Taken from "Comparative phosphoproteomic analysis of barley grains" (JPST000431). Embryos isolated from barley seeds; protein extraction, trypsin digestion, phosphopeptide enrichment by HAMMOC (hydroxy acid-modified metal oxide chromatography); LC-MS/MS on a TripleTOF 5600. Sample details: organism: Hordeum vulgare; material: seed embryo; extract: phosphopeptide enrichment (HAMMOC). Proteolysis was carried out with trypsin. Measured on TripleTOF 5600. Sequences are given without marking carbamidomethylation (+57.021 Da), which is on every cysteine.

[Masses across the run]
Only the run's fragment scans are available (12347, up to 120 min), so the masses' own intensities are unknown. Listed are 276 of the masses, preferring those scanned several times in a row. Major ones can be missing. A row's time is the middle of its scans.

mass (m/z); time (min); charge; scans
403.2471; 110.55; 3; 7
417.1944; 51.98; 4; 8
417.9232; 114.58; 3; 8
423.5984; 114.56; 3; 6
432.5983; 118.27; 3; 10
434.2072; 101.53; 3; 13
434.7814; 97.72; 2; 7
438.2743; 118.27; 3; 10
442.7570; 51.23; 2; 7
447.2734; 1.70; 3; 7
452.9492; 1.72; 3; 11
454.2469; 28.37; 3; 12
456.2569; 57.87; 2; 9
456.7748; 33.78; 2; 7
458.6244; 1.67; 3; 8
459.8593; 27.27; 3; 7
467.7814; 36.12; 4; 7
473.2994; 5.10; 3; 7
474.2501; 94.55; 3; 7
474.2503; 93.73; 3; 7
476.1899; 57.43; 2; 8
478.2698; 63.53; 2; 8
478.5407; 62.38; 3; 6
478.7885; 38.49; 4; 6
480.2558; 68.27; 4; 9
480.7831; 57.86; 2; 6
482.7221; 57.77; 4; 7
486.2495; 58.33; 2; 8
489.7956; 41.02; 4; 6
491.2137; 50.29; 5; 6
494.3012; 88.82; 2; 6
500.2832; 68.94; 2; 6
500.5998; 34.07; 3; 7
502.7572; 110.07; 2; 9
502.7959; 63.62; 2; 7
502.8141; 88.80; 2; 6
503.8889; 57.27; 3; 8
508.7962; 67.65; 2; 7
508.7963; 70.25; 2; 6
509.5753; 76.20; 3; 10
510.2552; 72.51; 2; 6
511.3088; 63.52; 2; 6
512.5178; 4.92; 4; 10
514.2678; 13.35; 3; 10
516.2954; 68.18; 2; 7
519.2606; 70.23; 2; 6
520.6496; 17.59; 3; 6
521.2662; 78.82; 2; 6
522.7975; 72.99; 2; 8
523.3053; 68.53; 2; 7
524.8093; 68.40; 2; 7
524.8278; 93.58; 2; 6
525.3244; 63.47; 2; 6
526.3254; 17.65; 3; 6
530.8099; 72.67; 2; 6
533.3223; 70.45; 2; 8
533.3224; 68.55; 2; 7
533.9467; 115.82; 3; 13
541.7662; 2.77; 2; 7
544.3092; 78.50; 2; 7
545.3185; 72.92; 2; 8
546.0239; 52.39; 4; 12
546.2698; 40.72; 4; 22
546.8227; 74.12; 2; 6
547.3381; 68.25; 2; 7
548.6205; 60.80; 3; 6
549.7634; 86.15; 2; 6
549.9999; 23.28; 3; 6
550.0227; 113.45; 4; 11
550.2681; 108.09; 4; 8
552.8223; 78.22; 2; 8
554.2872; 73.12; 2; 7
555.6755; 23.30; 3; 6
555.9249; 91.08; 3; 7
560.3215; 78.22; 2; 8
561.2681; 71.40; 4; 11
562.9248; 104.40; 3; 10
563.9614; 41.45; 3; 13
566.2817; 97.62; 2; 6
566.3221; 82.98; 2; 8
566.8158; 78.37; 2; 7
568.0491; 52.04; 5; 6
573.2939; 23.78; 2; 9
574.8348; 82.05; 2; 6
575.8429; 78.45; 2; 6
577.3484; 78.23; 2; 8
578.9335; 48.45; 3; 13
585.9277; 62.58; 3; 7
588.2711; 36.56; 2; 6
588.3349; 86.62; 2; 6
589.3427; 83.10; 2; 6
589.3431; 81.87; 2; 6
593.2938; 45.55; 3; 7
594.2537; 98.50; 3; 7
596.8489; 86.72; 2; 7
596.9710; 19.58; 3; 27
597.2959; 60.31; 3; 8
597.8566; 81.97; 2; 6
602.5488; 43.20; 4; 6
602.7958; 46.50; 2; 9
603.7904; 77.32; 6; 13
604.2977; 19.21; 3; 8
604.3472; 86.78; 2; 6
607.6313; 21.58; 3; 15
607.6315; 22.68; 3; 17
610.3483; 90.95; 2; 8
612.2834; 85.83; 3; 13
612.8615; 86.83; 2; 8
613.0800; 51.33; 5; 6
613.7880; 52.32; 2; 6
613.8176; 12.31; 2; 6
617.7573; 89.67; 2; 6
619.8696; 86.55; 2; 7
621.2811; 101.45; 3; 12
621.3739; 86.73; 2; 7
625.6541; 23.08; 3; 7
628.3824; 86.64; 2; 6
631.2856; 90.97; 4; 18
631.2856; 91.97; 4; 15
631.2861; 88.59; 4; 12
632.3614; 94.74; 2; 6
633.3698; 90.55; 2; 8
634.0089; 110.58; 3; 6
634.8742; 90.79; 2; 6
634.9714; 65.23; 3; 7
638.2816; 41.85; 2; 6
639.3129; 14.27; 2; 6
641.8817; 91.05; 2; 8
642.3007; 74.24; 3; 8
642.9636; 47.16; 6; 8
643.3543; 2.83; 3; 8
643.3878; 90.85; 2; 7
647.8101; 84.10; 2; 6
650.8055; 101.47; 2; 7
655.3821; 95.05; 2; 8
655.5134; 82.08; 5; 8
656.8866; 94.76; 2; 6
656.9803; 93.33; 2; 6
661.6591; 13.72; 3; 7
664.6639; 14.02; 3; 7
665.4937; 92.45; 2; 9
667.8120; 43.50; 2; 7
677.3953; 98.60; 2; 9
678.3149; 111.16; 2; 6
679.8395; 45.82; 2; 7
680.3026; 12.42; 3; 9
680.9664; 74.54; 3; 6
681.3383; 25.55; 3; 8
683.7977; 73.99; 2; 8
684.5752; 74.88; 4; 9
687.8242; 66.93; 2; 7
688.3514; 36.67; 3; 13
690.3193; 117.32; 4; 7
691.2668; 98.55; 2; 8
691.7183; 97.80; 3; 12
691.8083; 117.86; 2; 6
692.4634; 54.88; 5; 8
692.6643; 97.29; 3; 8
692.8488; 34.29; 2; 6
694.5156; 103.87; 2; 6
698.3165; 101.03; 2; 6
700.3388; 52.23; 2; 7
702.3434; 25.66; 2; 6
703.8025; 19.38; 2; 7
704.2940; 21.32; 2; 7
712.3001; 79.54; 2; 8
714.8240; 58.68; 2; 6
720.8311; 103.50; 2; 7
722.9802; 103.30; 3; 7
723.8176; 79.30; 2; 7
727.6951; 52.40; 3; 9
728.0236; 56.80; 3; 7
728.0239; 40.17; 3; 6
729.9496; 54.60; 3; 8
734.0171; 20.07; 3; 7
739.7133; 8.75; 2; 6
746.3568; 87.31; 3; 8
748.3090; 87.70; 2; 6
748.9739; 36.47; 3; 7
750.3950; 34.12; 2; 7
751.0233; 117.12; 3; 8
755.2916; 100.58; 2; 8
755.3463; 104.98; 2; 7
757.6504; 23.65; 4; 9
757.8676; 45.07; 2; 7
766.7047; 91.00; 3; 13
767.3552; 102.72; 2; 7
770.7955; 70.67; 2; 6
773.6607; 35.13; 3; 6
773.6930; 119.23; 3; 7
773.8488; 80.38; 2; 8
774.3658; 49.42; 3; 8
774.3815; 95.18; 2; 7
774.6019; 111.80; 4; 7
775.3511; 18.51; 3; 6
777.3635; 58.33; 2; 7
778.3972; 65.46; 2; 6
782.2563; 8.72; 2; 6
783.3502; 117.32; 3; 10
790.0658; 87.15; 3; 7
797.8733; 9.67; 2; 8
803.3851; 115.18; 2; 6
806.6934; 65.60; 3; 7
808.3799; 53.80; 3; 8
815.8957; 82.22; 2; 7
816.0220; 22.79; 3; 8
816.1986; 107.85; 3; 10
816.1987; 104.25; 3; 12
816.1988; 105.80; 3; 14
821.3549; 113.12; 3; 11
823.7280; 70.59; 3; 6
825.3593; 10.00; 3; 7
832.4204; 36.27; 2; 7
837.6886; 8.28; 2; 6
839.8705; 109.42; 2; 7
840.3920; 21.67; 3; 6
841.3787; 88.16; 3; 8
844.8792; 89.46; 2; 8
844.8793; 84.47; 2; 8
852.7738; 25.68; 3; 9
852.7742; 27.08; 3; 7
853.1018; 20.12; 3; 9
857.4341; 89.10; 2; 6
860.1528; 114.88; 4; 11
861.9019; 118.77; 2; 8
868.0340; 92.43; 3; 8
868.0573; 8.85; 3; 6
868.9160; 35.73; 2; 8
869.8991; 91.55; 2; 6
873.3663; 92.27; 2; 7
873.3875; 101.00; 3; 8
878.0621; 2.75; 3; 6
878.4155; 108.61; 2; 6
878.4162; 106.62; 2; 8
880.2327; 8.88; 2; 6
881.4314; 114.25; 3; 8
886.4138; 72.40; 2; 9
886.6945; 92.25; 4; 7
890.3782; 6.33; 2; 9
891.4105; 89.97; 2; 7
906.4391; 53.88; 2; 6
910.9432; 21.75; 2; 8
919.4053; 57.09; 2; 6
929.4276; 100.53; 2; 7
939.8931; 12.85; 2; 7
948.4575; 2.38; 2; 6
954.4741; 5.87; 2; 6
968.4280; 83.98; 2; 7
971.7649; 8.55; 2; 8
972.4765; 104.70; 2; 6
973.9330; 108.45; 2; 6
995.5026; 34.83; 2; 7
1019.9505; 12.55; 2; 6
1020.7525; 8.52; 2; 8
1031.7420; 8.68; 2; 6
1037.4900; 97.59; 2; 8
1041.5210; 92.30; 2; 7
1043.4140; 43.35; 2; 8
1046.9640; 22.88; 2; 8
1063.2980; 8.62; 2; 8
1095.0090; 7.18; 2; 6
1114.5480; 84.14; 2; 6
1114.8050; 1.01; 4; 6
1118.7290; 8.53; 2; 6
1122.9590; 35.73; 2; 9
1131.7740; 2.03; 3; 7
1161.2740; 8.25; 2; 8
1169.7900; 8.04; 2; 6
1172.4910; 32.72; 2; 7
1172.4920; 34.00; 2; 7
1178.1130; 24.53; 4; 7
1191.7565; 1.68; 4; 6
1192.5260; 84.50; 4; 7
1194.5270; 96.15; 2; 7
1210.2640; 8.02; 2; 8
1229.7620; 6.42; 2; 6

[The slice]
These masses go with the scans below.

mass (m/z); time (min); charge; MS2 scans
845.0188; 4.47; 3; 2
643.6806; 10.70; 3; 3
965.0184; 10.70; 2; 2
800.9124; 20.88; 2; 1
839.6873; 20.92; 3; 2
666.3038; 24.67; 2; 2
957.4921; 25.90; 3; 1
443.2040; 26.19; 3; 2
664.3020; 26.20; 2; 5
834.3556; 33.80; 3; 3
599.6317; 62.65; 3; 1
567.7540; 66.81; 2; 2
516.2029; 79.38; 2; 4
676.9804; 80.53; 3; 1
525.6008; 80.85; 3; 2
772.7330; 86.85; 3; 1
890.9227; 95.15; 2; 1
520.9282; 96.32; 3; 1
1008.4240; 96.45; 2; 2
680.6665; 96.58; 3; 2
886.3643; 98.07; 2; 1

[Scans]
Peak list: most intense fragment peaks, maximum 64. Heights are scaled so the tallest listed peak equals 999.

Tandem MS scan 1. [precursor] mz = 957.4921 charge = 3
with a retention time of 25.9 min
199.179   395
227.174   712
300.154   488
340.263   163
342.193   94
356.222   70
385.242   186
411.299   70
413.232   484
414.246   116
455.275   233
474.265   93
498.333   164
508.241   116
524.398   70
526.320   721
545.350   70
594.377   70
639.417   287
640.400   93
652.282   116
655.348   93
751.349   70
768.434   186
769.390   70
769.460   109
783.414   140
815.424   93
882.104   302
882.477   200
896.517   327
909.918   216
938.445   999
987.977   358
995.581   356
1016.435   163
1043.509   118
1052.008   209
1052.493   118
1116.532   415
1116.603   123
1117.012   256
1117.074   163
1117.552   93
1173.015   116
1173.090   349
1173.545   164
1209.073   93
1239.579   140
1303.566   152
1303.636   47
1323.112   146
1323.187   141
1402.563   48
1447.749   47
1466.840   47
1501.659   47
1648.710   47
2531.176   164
Putative IDs:
1. IILDAIEQVGGIFVVTADHGNAEDM[Oxidation]VK: probable, 90%
Explained peaks: a2 (199.179), b2 (227.174), LDA internal (300.154), b3 (340.263), y4 (508.241), b5 (526.320), b6 (639.417), y12²⁺ (652.282), y14²⁺ (751.349), y25³⁺ (882.104), b8 (896.517), y18²⁺ (938.445), y19²⁺ (987.977), b9 (995.581), y9 (1016.435), y20-NH3²⁺ (1043.509), y20²⁺ (1052.008), y21²⁺ (1116.532), y22²⁺ (1173.090), y12 (1303.566), y24 (2531.176)

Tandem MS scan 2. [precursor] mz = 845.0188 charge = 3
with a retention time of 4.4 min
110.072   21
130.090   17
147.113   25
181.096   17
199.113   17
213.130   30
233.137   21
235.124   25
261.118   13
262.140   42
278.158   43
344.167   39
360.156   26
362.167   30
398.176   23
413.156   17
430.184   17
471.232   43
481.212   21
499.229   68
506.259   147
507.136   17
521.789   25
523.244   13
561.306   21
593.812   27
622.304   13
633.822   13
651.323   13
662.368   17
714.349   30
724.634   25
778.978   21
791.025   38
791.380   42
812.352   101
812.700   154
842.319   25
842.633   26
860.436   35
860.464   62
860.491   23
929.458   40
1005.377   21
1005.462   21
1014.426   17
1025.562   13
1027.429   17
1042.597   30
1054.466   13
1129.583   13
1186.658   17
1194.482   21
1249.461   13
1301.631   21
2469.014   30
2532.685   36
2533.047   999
Putative IDs:
1. TPYHPM[Oxidation]M[Oxidation]DEDGSLS[Phospho]PTRPFDK: probable, 95%
Explained peaks: imm(H) (110.072), y1 (147.113), b2-H2O (181.096), y2 (262.140), b3-H2O (344.167), PFD internal (360.156), b3 (362.167), a4 (471.232), b4-H2O (481.212), b4 (499.229), y4 (506.259), y9-H3PO4²⁺ (521.789), y11-H3PO4²⁺ (593.812), y12-H3PO4²⁺ (651.323), y5 (662.368), y18³⁺ (724.634), precursor-H3PO4³⁺ (812.352), y7 (860.464), b8 (1005.377), y10-H3PO4 (1129.583), b10 (1249.461), y12-H3PO4 (1301.631), precursor (2533.047)

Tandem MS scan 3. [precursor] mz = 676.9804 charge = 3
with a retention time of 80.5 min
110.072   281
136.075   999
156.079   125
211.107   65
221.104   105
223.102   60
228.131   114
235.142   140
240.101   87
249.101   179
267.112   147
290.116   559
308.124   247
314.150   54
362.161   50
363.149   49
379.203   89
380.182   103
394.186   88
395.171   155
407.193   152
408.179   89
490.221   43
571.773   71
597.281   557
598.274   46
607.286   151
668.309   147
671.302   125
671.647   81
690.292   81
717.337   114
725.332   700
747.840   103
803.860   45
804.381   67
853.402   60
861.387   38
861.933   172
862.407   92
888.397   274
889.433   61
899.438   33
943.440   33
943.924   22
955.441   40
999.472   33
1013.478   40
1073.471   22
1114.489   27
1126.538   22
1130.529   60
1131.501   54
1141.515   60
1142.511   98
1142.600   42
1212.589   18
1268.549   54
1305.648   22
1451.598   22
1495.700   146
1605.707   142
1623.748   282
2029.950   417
Putative IDs:
1. GSYVQVQHGGQYGAGQQQH: secure, 99%
Explained peaks: imm(H) (110.072), imm(Y) (136.075), y1 (156.079), y2-NH3 (267.112), b3-H2O (290.116), b3 (308.124), y3-H2O (394.186), y3-NH3 (395.171), b4 (407.193), y5 (597.281), y6 (668.309), precursor-NH3³⁺ (671.302), y7 (725.332), y14²⁺ (747.840), y8 (888.397), b8 (899.438), b10 (1013.478), y10 (1073.471), y15-NH3 (1605.707)

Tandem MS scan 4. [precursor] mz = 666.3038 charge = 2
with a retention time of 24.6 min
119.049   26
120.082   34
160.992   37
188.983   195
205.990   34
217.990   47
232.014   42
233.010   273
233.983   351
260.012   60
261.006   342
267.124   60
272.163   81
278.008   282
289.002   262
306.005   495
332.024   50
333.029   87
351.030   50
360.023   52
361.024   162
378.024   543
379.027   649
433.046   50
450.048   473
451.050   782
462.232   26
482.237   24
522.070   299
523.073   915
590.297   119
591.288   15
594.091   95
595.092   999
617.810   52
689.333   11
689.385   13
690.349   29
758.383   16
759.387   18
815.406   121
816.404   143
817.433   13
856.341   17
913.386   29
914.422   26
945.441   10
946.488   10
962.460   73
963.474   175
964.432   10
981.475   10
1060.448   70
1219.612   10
Putative IDs:
1. TGIFGS[Phospho]VQESAR: probable, 90%
Explained peaks: imm(F) (120.082), b3 (272.163), y4 (462.232), y5 (590.297), y7-H3PO4 (758.383), y8-H3PO4 (815.406), y7 (856.341), y8 (913.386), y9-H3PO4 (962.460), y9 (1060.448)

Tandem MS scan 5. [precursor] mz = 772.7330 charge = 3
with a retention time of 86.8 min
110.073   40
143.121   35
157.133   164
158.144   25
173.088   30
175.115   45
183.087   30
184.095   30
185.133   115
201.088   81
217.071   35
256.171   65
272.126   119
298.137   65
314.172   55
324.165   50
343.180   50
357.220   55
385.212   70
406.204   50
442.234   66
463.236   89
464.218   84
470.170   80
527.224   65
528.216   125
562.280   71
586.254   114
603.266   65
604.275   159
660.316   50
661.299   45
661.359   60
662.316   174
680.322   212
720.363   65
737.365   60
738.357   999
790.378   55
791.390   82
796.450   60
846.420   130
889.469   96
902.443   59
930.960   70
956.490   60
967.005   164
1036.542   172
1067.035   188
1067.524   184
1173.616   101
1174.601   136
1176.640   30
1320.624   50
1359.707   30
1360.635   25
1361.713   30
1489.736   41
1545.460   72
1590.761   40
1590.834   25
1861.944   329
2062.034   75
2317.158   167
Putative IDs:
1. ALAEAGLTTESVHFVEVVGSGSR: probable, 90%
Explained peaks: imm(H) (110.073), a2 (157.133), b3 (256.171), b4 (385.212), y4 (406.204), y7 (661.359), y9 (889.469), y18²⁺ (930.960), y10 (1036.542), y11 (1173.616), y13 (1359.707)

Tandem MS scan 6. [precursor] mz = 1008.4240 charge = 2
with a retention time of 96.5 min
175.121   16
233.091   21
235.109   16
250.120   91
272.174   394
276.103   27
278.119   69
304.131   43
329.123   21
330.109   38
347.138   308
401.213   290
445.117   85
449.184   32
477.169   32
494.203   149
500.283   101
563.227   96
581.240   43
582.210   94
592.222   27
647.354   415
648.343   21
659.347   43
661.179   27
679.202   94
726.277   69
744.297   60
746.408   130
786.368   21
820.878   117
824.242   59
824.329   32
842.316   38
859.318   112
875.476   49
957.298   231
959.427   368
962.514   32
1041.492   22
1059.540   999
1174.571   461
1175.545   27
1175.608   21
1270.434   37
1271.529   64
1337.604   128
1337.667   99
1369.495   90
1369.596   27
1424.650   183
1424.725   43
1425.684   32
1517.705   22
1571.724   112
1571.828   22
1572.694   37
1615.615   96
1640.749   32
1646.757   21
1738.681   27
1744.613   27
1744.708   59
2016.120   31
Putative IDs:
1. NYS[Phospho]FSYDPSEVFVEPR: secure, 99%
Explained peaks: y1 (175.121), FS internal (235.109), a2 (250.120), y2 (272.174), b3-H3PO4 (347.138), y3 (401.213), b3 (445.117), b4-H3PO4 (494.203), y4 (500.283), b5-H3PO4 (581.240), y5 (647.354), b5 (679.202), b6-H3PO4 (744.297), y6 (746.408), y13²⁺ (786.368), y14-H3PO4²⁺ (820.878), b7-H3PO4 (859.318), y7 (875.476), b7 (957.298), precursor-H3PO4²⁺ (959.427), y9 (1059.540), y10 (1174.571), b10 (1270.434), b11-H3PO4 (1271.529), b11 (1369.495), y12 (1424.650), y13 (1571.724), b13 (1615.615), y14-H3PO4 (1640.749), b14 (1744.708)

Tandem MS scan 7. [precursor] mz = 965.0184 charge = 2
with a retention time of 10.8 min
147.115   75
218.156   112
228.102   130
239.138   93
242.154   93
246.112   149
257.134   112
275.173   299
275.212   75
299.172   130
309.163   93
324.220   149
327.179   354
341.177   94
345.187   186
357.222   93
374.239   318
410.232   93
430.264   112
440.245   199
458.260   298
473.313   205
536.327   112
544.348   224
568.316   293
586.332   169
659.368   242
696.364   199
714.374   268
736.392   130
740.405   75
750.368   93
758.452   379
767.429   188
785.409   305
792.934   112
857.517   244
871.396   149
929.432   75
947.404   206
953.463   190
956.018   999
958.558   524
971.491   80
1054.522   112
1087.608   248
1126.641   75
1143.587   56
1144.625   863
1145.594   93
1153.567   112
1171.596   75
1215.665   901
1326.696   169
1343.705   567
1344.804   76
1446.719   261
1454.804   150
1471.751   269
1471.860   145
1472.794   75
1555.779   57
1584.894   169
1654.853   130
Putative IDs:
1. TGSVLQQAGETVVDAVVGAK: secure, 99%
Explained peaks: y1 (147.115), b3-H2O (228.102), b3 (246.112), y3 (275.173), y4 (374.239), a5 (430.264), b5-H2O (440.245), b5 (458.260), y5 (473.313), y6 (544.348), b6-H2O (568.316), y7 (659.368), b7-H2O (696.364), b7 (714.374), y15²⁺ (736.392), y8 (758.452), b8 (785.409), y16²⁺ (792.934), y9 (857.517), b10-H2O (953.463), precursor-H2O²⁺ (956.018), y10 (958.558), b10 (971.491), b11-H2O (1054.522), y11 (1087.608), y12 (1144.625), b12-H2O (1153.567), b12 (1171.596), y13 (1215.665), y14-NH3 (1326.696), y14 (1343.705), y15 (1471.751), b16 (1555.779), b17 (1654.853)

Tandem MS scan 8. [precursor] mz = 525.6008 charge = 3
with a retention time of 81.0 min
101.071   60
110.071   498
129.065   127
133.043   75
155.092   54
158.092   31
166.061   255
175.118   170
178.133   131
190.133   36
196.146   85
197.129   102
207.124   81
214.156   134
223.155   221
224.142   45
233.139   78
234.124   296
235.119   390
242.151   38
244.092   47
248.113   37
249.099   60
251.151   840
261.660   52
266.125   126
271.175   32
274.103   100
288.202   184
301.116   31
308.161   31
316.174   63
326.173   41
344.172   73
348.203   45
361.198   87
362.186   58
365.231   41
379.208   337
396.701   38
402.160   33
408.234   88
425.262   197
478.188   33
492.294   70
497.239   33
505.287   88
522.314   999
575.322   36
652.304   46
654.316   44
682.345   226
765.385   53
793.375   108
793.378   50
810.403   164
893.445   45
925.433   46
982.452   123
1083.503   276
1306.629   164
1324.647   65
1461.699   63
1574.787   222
Putative IDs:
1. LHQITGDQCPHLR: secure, 99%
Explained peaks: imm(Q) (101.071), imm(H) (110.071), imm(C(cam)) (133.043), y1-NH3 (158.092), y1 (175.118), PH-CO internal (207.124), QI-CO internal (214.156), a2 (223.155), b2-H2O (233.139), PH internal (235.119), QI internal (242.151), DQ internal (244.092), b2 (251.151), y4²⁺ (261.660), HQ internal (266.125), y2-NH3 (271.175), TGD internal (274.103), y2 (288.202), GDQ internal (301.116), PHL internal (348.203), b3-H2O (361.198), b3-NH3 (362.186), b3 (379.208), TGDQ internal (402.160), y3-NH3 (408.234), y3 (425.262), b4 (492.294), y4-NH3 (505.287), y4 (522.314), y11-NH3²⁺ (654.316), y5 (682.345), b7 (765.385), y6-NH3 (793.378), y6 (810.403), b8 (893.445), y7 (925.433), y8 (982.452), y9 (1083.503), y11-H2O (1306.629), y11 (1324.647), y12 (1461.699), precursor (1574.787)

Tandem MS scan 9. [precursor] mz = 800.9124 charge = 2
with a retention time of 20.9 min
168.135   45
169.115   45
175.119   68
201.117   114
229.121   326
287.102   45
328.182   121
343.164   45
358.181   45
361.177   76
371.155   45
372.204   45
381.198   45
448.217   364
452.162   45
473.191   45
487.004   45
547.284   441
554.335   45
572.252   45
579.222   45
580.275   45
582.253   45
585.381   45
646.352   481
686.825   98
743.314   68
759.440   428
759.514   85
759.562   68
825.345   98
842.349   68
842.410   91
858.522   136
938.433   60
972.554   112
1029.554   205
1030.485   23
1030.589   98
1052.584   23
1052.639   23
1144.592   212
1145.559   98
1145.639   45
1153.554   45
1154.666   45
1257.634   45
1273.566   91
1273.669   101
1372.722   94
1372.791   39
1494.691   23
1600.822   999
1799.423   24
Putative IDs:
1. VEVEDGNVLVVSGER: secure, 99%
Explained peaks: y1 (175.119), b2 (229.121), b3 (328.182), y3 (361.177), y4 (448.217), EVED internal (473.191), y5 (547.284), b5 (572.252), y6 (646.352), b7 (743.314), y7 (759.440), b9-NH3 (938.433), y9 (972.554), y10 (1029.554), y11 (1144.592), y13 (1372.722), precursor (1600.822)

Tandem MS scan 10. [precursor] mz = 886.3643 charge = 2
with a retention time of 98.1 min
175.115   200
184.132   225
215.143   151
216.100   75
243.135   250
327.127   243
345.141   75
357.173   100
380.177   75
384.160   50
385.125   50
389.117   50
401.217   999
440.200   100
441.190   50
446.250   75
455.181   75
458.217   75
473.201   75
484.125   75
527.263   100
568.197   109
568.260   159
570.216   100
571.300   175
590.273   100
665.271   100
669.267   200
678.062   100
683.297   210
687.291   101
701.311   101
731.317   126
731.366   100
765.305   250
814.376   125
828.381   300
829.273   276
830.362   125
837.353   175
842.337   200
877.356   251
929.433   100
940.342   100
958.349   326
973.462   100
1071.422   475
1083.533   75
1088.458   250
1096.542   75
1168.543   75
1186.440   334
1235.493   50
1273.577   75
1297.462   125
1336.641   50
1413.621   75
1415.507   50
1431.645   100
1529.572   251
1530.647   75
Putative IDs:
1. IEGGTQDLECTS[Phospho]PER: probable, 90%
2. IEGGTQDLECT[Phospho]SPER: outside chance, 5%
Explained peaks (top candidate): a2 (215.143), GGT internal (216.100), b2 (243.135), TQD internal (345.141), b4 (357.173), y3 (401.217), b5 (458.217), y5 (669.267), b7-H2O (683.297), b7 (701.311), y6-H3PO4 (731.317), y13²⁺ (765.305), precursor-H2O²⁺ (877.356), y7 (958.349), y8 (1071.422), y9-H3PO4 (1088.458), y9 (1186.440), y10-NH3 (1297.462), y13-H3PO4 (1431.645), y13 (1529.572)

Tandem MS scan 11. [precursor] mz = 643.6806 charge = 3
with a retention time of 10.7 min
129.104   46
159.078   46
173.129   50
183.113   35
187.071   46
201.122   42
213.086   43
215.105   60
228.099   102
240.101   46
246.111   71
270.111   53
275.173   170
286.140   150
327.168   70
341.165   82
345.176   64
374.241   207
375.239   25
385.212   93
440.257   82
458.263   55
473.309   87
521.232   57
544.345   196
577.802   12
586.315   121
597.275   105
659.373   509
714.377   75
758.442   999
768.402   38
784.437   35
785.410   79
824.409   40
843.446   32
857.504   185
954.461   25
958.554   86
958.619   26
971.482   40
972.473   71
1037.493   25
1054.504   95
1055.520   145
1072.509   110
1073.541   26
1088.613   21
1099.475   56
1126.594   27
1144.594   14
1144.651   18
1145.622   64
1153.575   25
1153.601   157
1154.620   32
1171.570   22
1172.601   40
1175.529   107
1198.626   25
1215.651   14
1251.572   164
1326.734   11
The same neutral mass as scan 7, at another charge and at about the same time. Recurring here: scan 7's y4, y5, y6, y7, y8, y9, y10 and y13.
Putative IDs:
1. TGSVLQQAGETVVDAVVGAK: secure, 99%
Explained peaks: y1-H2O (129.104), b2 (159.078), GE internal (187.071), y2-NH3 (201.122), b3-H2O (228.099), b3 (246.111), y3 (275.173), VDA internal (286.140), b4-H2O (327.168), b4 (345.176), y4 (374.241), b5-H2O (440.257), b5 (458.263), y5 (473.309), y6 (544.345), b6 (586.315), y7 (659.373), b7 (714.377), y8 (758.442), b8-NH3 (768.402), b8 (785.410), y9 (857.504), b10-NH3 (954.461), y10 (958.554), b10 (971.482), b11-H2O (1054.504), b11-NH3 (1055.520), b11 (1072.509), y12-H2O (1126.594), b12-H2O (1153.575), y13-NH3 (1198.626), y13 (1215.651)

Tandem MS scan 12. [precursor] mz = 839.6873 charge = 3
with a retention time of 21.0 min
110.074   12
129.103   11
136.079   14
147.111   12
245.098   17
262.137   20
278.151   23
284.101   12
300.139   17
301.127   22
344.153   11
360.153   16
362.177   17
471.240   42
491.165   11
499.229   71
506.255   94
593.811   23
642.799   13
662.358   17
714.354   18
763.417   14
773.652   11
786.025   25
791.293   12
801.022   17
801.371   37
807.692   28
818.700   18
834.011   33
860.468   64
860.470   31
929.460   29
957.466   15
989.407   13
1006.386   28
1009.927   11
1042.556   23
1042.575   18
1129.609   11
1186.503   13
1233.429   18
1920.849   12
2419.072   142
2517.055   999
Against scan 2, this peptide measures about 15.99 Da lighter. The peaks in common include scan 2's b3, b4, y1, y2, y4, y5 and y7.
Putative IDs:
1. TPYHPM[Oxidation]MDEDGSLS[Phospho]PTRPFDK: favoured, 80%
2. TPYHPMM[Oxidation]DEDGS[Phospho]LSPTRPFDK: outside chance, 10%
3. TPYHPM[Oxidation]MDEDGS[Phospho]LSPTRPFDK: outside chance, 5%
Explained peaks (top candidate): y1-H2O (129.103), y1 (147.111), y2 (262.137), b3-H2O (344.153), PFD internal (360.153), b3 (362.177), b4 (499.229), y4 (506.255), y11-H3PO4²⁺ (593.811), y11²⁺ (642.799), y5 (662.358), PTRPFD internal (714.354), y6 (763.417), y19³⁺ (773.652), precursor-NH3³⁺ (834.011), y7 (860.468), b17²⁺ (1006.386), y17²⁺ (1009.927), y9-H3PO4 (1042.575), y10-H3PO4 (1129.609), b10 (1233.429), y17-H3PO4 (1920.849)

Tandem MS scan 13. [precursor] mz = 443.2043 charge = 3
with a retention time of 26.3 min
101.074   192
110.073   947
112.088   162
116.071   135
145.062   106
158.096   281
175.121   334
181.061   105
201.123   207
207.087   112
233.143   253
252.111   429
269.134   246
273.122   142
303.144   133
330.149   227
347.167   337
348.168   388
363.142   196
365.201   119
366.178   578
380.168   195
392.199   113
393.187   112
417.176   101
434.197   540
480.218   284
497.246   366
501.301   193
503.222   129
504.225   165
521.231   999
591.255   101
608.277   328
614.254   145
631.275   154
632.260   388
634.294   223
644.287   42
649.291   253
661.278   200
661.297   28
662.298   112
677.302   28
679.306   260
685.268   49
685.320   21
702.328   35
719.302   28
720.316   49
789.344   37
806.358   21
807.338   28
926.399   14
Putative IDs:
1. DLHNQAQSSGDR: secure, 99%
Explained peaks: imm(H) (110.073), imm(R-NH3) (112.088), SG internal (145.062), y1 (175.121), a2 (201.123), y5-H2O²⁺ (252.111), y2-NH3 (273.122), y3 (347.167), b3-H2O (348.168), b3 (366.178), HNQ internal (380.168), y4-NH3 (417.176), y4 (434.197), b4 (480.218), y5-H2O (503.222), y5 (521.231), b5-NH3 (591.255), b5 (608.277), y6-H2O (631.275), y6-NH3 (632.260), y6 (649.291), b6-H2O (661.297), b6-NH3 (662.298), b6 (679.306), y7-H2O (702.328), y7 (720.316)

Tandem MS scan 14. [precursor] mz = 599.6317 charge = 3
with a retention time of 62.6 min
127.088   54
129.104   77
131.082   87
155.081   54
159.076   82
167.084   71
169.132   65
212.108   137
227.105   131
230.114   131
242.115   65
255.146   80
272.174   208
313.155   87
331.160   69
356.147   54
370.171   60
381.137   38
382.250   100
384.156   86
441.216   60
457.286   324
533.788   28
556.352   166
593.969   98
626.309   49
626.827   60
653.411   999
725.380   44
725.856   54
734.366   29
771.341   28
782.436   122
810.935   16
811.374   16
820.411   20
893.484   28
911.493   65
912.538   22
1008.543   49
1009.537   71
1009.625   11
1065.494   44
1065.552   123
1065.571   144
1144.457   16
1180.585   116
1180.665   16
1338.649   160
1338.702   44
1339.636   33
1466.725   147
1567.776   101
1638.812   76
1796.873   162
Putative IDs:
1. ASATQSADGPEEPVGKPR: secure, 99%
Explained peaks: GP-CO internal (127.088), a2 (131.082), GP internal (155.081), b2 (159.076), b3 (230.114), y2-NH3 (255.146), y2 (272.174), b4-H2O (313.155), b4 (331.160), b5-H2O (441.216), y4 (457.286), y5 (556.352), y12²⁺ (626.309), y6 (653.411), b9-H2O (771.341), y8-H2O (893.484), y8 (911.493), y9 (1008.543), y10 (1065.571), b12 (1144.457), y11 (1180.585), y13 (1338.649), y14 (1466.725), y15 (1567.776), y16 (1638.812), precursor (1796.873)

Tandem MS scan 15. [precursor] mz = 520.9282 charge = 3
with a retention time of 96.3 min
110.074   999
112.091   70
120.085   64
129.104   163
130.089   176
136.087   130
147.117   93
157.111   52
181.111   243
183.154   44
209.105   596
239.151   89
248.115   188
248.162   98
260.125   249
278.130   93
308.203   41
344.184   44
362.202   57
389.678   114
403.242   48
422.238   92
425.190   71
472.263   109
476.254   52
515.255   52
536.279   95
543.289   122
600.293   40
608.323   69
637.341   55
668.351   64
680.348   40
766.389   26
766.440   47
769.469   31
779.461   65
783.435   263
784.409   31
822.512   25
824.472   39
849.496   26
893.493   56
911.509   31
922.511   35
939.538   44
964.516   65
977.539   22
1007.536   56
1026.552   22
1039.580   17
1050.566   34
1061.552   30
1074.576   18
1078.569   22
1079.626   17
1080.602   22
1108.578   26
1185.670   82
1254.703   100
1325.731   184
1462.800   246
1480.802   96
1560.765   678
Putative IDs:
1. HAS[Phospho]FVRPPLNNTK: secure, 99%
Explained peaks: imm(H) (110.074), y1-H2O (129.104), a2 (181.111), b2 (209.105), y2 (248.162), b3-H3PO4 (278.130), y3 (362.202), b6²⁺ (389.678), b4-H3PO4 (425.190), y4 (476.254), precursor-NH3³⁺ (515.255), b10²⁺ (600.293), b11-H3PO4²⁺ (608.323), y7 (783.435), y8-NH3 (922.511), y8 (939.538), y10 (1185.670), y11-H3PO4 (1254.703), y12-H3PO4 (1325.731), precursor (1560.765)

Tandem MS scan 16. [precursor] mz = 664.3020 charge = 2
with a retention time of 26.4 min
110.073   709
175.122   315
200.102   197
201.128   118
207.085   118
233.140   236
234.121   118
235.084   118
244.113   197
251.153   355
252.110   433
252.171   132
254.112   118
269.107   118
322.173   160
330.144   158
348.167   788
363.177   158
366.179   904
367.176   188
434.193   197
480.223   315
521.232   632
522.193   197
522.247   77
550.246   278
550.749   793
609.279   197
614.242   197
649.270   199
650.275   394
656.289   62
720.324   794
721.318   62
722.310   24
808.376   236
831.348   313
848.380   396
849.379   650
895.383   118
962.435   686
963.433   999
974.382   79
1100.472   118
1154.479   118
Same neutral mass as scan 13, in a different charge state and at about the same time. The peaks in common include that scan's b3, b4, y1, y4, y5 and y7.
Putative IDs:
1. DLHNQAQSSGDR: secure, 99%
Explained peaks: imm(H) (110.073), y1 (175.122), QA internal (200.102), HN internal (252.110), y3-NH3 (330.144), b3-H2O (348.167), b3 (366.179), y4 (434.193), b4 (480.223), y5 (521.232), y10²⁺ (550.246), y7 (720.324), y8-NH3 (831.348), y8 (848.380), y9 (962.435), b9-H2O (963.433)

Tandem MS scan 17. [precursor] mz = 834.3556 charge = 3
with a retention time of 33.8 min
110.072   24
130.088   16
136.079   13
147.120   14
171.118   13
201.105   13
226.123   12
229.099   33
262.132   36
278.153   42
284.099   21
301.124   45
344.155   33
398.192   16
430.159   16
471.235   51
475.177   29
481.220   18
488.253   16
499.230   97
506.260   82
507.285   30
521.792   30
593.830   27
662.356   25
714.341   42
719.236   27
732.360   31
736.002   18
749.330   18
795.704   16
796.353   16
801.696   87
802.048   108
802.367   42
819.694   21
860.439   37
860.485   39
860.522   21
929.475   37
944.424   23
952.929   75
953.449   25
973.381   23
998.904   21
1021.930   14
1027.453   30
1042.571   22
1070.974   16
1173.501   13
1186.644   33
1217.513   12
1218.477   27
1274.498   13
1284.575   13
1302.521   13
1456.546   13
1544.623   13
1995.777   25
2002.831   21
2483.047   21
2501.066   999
Against scan 2, this peptide measures about 31.99 Da lighter. Recurring here: scan 2's b4, y4 and y5. Moved by the same mass: scan 2's b8 to 973.381.
Putative IDs:
1. TPYHPMMDEDGSLS[Phospho]PTRPFDK: favoured, 80%
2. TPYHPMMDEDGSLSPT[Phospho]RPFDK: outside chance, 10%
Explained peaks (top candidate): imm(H) (110.072), y1-NH3 (130.088), b3-H2O (344.155), a4 (471.235), b4-H2O (481.220), y4-H2O (488.253), b4 (499.230), y4 (506.260), y9-H3PO4²⁺ (521.792), y5 (662.356), PMMDED internal (719.236), precursor-H3PO4³⁺ (801.696), y7 (860.439), y8-H3PO4 (929.475), y17-H3PO4²⁺ (952.929), b8 (973.381), y8 (1027.453), y9-H3PO4 (1042.571), y11-H3PO4 (1186.644), b11 (1274.498), y11 (1284.575), b17 (1995.777), y17 (2002.831)

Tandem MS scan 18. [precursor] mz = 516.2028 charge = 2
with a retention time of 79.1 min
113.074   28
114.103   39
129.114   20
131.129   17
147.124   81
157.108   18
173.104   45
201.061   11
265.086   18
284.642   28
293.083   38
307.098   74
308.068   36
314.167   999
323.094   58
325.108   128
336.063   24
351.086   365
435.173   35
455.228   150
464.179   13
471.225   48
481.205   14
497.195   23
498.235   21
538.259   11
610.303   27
Putative IDs: unidentified

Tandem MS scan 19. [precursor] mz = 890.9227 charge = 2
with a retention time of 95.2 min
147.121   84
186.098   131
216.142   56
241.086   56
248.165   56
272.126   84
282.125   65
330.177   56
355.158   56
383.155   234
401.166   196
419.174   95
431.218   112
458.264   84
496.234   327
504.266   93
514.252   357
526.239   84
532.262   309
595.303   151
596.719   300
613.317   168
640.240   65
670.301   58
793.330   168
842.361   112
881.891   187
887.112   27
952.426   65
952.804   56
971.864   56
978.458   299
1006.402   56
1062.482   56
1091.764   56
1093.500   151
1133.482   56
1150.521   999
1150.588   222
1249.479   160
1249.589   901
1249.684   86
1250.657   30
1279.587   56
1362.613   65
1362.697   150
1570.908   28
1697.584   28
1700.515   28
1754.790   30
Putative IDs:
1. ESTTIVGDGSTQEEVTK: probable, 90%
Explained peaks: y2 (248.165), VGD internal (272.126), b4-H2O (401.166), b4 (419.174), y4-H2O (458.264), a5 (504.266), b5-H2O (514.252), b5 (532.262), b6-H2O (613.317), y9 (978.458), y10 (1093.500), y11-NH3 (1133.482), y11 (1150.521), y12 (1249.589), y13 (1362.697)

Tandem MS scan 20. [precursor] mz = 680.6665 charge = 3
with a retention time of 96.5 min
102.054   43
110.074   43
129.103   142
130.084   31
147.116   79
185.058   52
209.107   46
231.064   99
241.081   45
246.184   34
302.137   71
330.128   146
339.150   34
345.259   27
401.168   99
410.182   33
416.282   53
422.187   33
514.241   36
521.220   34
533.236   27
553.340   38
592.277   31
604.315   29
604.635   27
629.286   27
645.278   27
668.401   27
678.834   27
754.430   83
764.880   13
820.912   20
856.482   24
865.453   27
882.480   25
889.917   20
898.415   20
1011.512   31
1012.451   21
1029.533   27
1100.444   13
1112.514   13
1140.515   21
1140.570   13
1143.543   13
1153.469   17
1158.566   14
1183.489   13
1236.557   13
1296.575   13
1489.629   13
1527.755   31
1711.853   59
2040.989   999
Putative IDs:
1. DDVALKEEEEQSNHAVVK: secure, 99%
Explained peaks: imm(E) (102.054), imm(H) (110.074), y1-H2O (129.103), y1-NH3 (130.084), y1 (147.116), b2 (231.064), y2 (246.184), a3 (302.137), b3 (330.128), b4 (401.168), SNHA internal (410.182), y4 (416.282), b5 (514.241), y5 (553.340), y7 (754.430), y8-NH3 (865.453), y8 (882.480), y9 (1011.512), b9-NH3 (1012.451), b10-H2O (1140.515), y10 (1140.570)

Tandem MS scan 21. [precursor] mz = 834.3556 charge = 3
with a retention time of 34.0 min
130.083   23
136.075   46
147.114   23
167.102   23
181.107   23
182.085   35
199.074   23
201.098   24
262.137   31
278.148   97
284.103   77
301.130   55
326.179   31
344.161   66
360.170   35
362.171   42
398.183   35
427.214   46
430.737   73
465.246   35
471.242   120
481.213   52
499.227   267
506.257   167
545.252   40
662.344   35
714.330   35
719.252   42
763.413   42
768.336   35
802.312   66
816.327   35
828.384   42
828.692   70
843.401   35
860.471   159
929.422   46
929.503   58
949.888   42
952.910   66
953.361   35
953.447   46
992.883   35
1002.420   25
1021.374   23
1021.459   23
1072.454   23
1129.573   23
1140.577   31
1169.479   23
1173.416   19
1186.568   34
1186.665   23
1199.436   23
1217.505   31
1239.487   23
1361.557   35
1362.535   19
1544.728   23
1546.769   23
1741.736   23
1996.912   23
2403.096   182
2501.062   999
Against scan 2, the neutral mass is about 31.99 Da lighter. The peaks in common include that scan's b3, b4, y1, y2, y4 and y7.
Putative IDs:
1. TPYHPMMDEDGSLS[Phospho]PTRPFDK: probable, 90%
Explained peaks: imm(Y) (136.075), y1 (147.114), y2 (262.137), b3-H2O (344.161), b3 (362.171), PYH internal (398.183), y7²⁺ (430.737), y8-H3PO4²⁺ (465.246), b4-H2O (481.213), b4 (499.227), y4 (506.257), y6 (763.413), precursor-NH3³⁺ (828.692), y7 (860.471), y18-H3PO4²⁺ (1021.459), b20-NH3²⁺ (1169.479), b10-H2O (1199.436), b16-H3PO4 (1741.736), precursor (2501.062)

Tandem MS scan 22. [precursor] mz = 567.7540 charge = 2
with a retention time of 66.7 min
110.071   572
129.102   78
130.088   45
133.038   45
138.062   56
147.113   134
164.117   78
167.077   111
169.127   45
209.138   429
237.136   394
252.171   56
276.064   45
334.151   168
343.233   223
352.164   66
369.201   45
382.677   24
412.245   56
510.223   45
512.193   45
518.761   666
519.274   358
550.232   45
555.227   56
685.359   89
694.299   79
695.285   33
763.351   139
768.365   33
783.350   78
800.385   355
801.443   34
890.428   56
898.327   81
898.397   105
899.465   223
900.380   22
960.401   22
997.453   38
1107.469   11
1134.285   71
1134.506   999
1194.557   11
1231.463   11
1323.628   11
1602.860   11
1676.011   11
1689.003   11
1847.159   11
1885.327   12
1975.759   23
Putative IDs:
1. HVDCIS[Phospho]PVK: secure, 99%
Explained peaks: imm(H) (110.071), y1-H2O (129.102), y1-NH3 (130.088), y1 (147.113), a2 (209.138), b2 (237.136), DC internal (276.064), b3-H2O (334.151), y3 (343.233), b3 (352.164), y4 (510.223), b4 (512.193), precursor-H3PO4²⁺ (518.761), y6-H3PO4 (685.359), b6-H3PO4 (694.299), y6 (783.350), y7-H3PO4 (800.385), b8-H3PO4 (890.428), y8-H3PO4 (899.465), y8 (997.453), precursor (1134.506)

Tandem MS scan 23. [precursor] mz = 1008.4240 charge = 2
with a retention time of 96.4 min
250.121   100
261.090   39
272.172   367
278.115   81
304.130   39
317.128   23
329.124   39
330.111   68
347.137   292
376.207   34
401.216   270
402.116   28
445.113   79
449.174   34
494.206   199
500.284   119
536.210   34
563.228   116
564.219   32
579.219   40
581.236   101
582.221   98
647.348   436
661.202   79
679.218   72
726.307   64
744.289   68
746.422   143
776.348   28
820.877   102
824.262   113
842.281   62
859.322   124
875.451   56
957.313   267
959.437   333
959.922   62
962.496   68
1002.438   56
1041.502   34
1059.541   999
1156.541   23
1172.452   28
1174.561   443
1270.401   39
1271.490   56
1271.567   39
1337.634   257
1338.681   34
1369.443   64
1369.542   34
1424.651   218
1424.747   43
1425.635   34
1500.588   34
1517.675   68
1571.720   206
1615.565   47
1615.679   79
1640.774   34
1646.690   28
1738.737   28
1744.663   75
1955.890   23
The same precursor as scan 6 and at about the same time. The peaks in common include scan 6's y3, y4, y5, y6, y9, y10, y12 and y13.
Putative IDs:
1. NYS[Phospho]FSYDPSEVFVEPR: secure, 99%
Explained peaks: a2 (250.121), b2-NH3 (261.090), y2 (272.172), b2 (278.115), b3-H3PO4 (347.137), y3 (401.216), b3 (445.113), b4-H3PO4 (494.206), y4 (500.284), b5-H3PO4 (581.236), y5 (647.348), b5-H2O (661.202), b5 (679.218), b6-H3PO4 (744.289), y6 (746.422), y14-H3PO4²⁺ (820.877), b6-H2O (824.262), b6 (842.281), b7-H3PO4 (859.322), y7 (875.451), b7 (957.313), precursor-H3PO4²⁺ (959.437), y8 (962.496), y9 (1059.541), y10-H2O (1156.541), b10-H3PO4 (1172.452), y10 (1174.561), y11 (1337.634), y12 (1424.651), b13-H3PO4 (1517.675), y13 (1571.720), y14-H3PO4 (1640.774), b14-H3PO4 (1646.690), y14 (1738.737), b14 (1744.663)

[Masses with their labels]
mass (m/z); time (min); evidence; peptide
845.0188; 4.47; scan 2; TPYHPM[Oxidation]M[Oxidation]DEDGSLS[Phospho]PTRPFDK
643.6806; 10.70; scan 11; TGSVLQQAGETVVDAVVGAK
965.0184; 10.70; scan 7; TGSVLQQAGETVVDAVVGAK
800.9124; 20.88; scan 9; VEVEDGNVLVVSGER
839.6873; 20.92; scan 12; TPYHPM[Oxidation]MDEDGSLS[Phospho]PTRPFDK (site uncertain)
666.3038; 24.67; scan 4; TGIFGS[Phospho]VQESAR
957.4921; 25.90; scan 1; IILDAIEQVGGIFVVTADHGNAEDM[Oxidation]VK
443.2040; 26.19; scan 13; DLHNQAQSSGDR
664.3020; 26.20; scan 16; DLHNQAQSSGDR
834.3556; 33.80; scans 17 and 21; TPYHPMMDEDGSLS[Phospho]PTRPFDK
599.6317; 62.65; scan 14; ASATQSADGPEEPVGKPR
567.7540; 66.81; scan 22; HVDCIS[Phospho]PVK
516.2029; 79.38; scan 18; unassigned
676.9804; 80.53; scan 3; GSYVQVQHGGQYGAGQQQH
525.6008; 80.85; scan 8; LHQITGDQCPHLR
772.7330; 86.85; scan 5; ALAEAGLTTESVHFVEVVGSGSR
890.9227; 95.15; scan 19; ESTTIVGDGSTQEEVTK
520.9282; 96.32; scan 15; HAS[Phospho]FVRPPLNNTK
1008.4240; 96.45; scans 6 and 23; NYS[Phospho]FSYDPSEVFVEPR
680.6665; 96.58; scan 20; DDVALKEEEEQSNHAVVK
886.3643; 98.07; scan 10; IEGGTQDLECTS[Phospho]PER (site uncertain)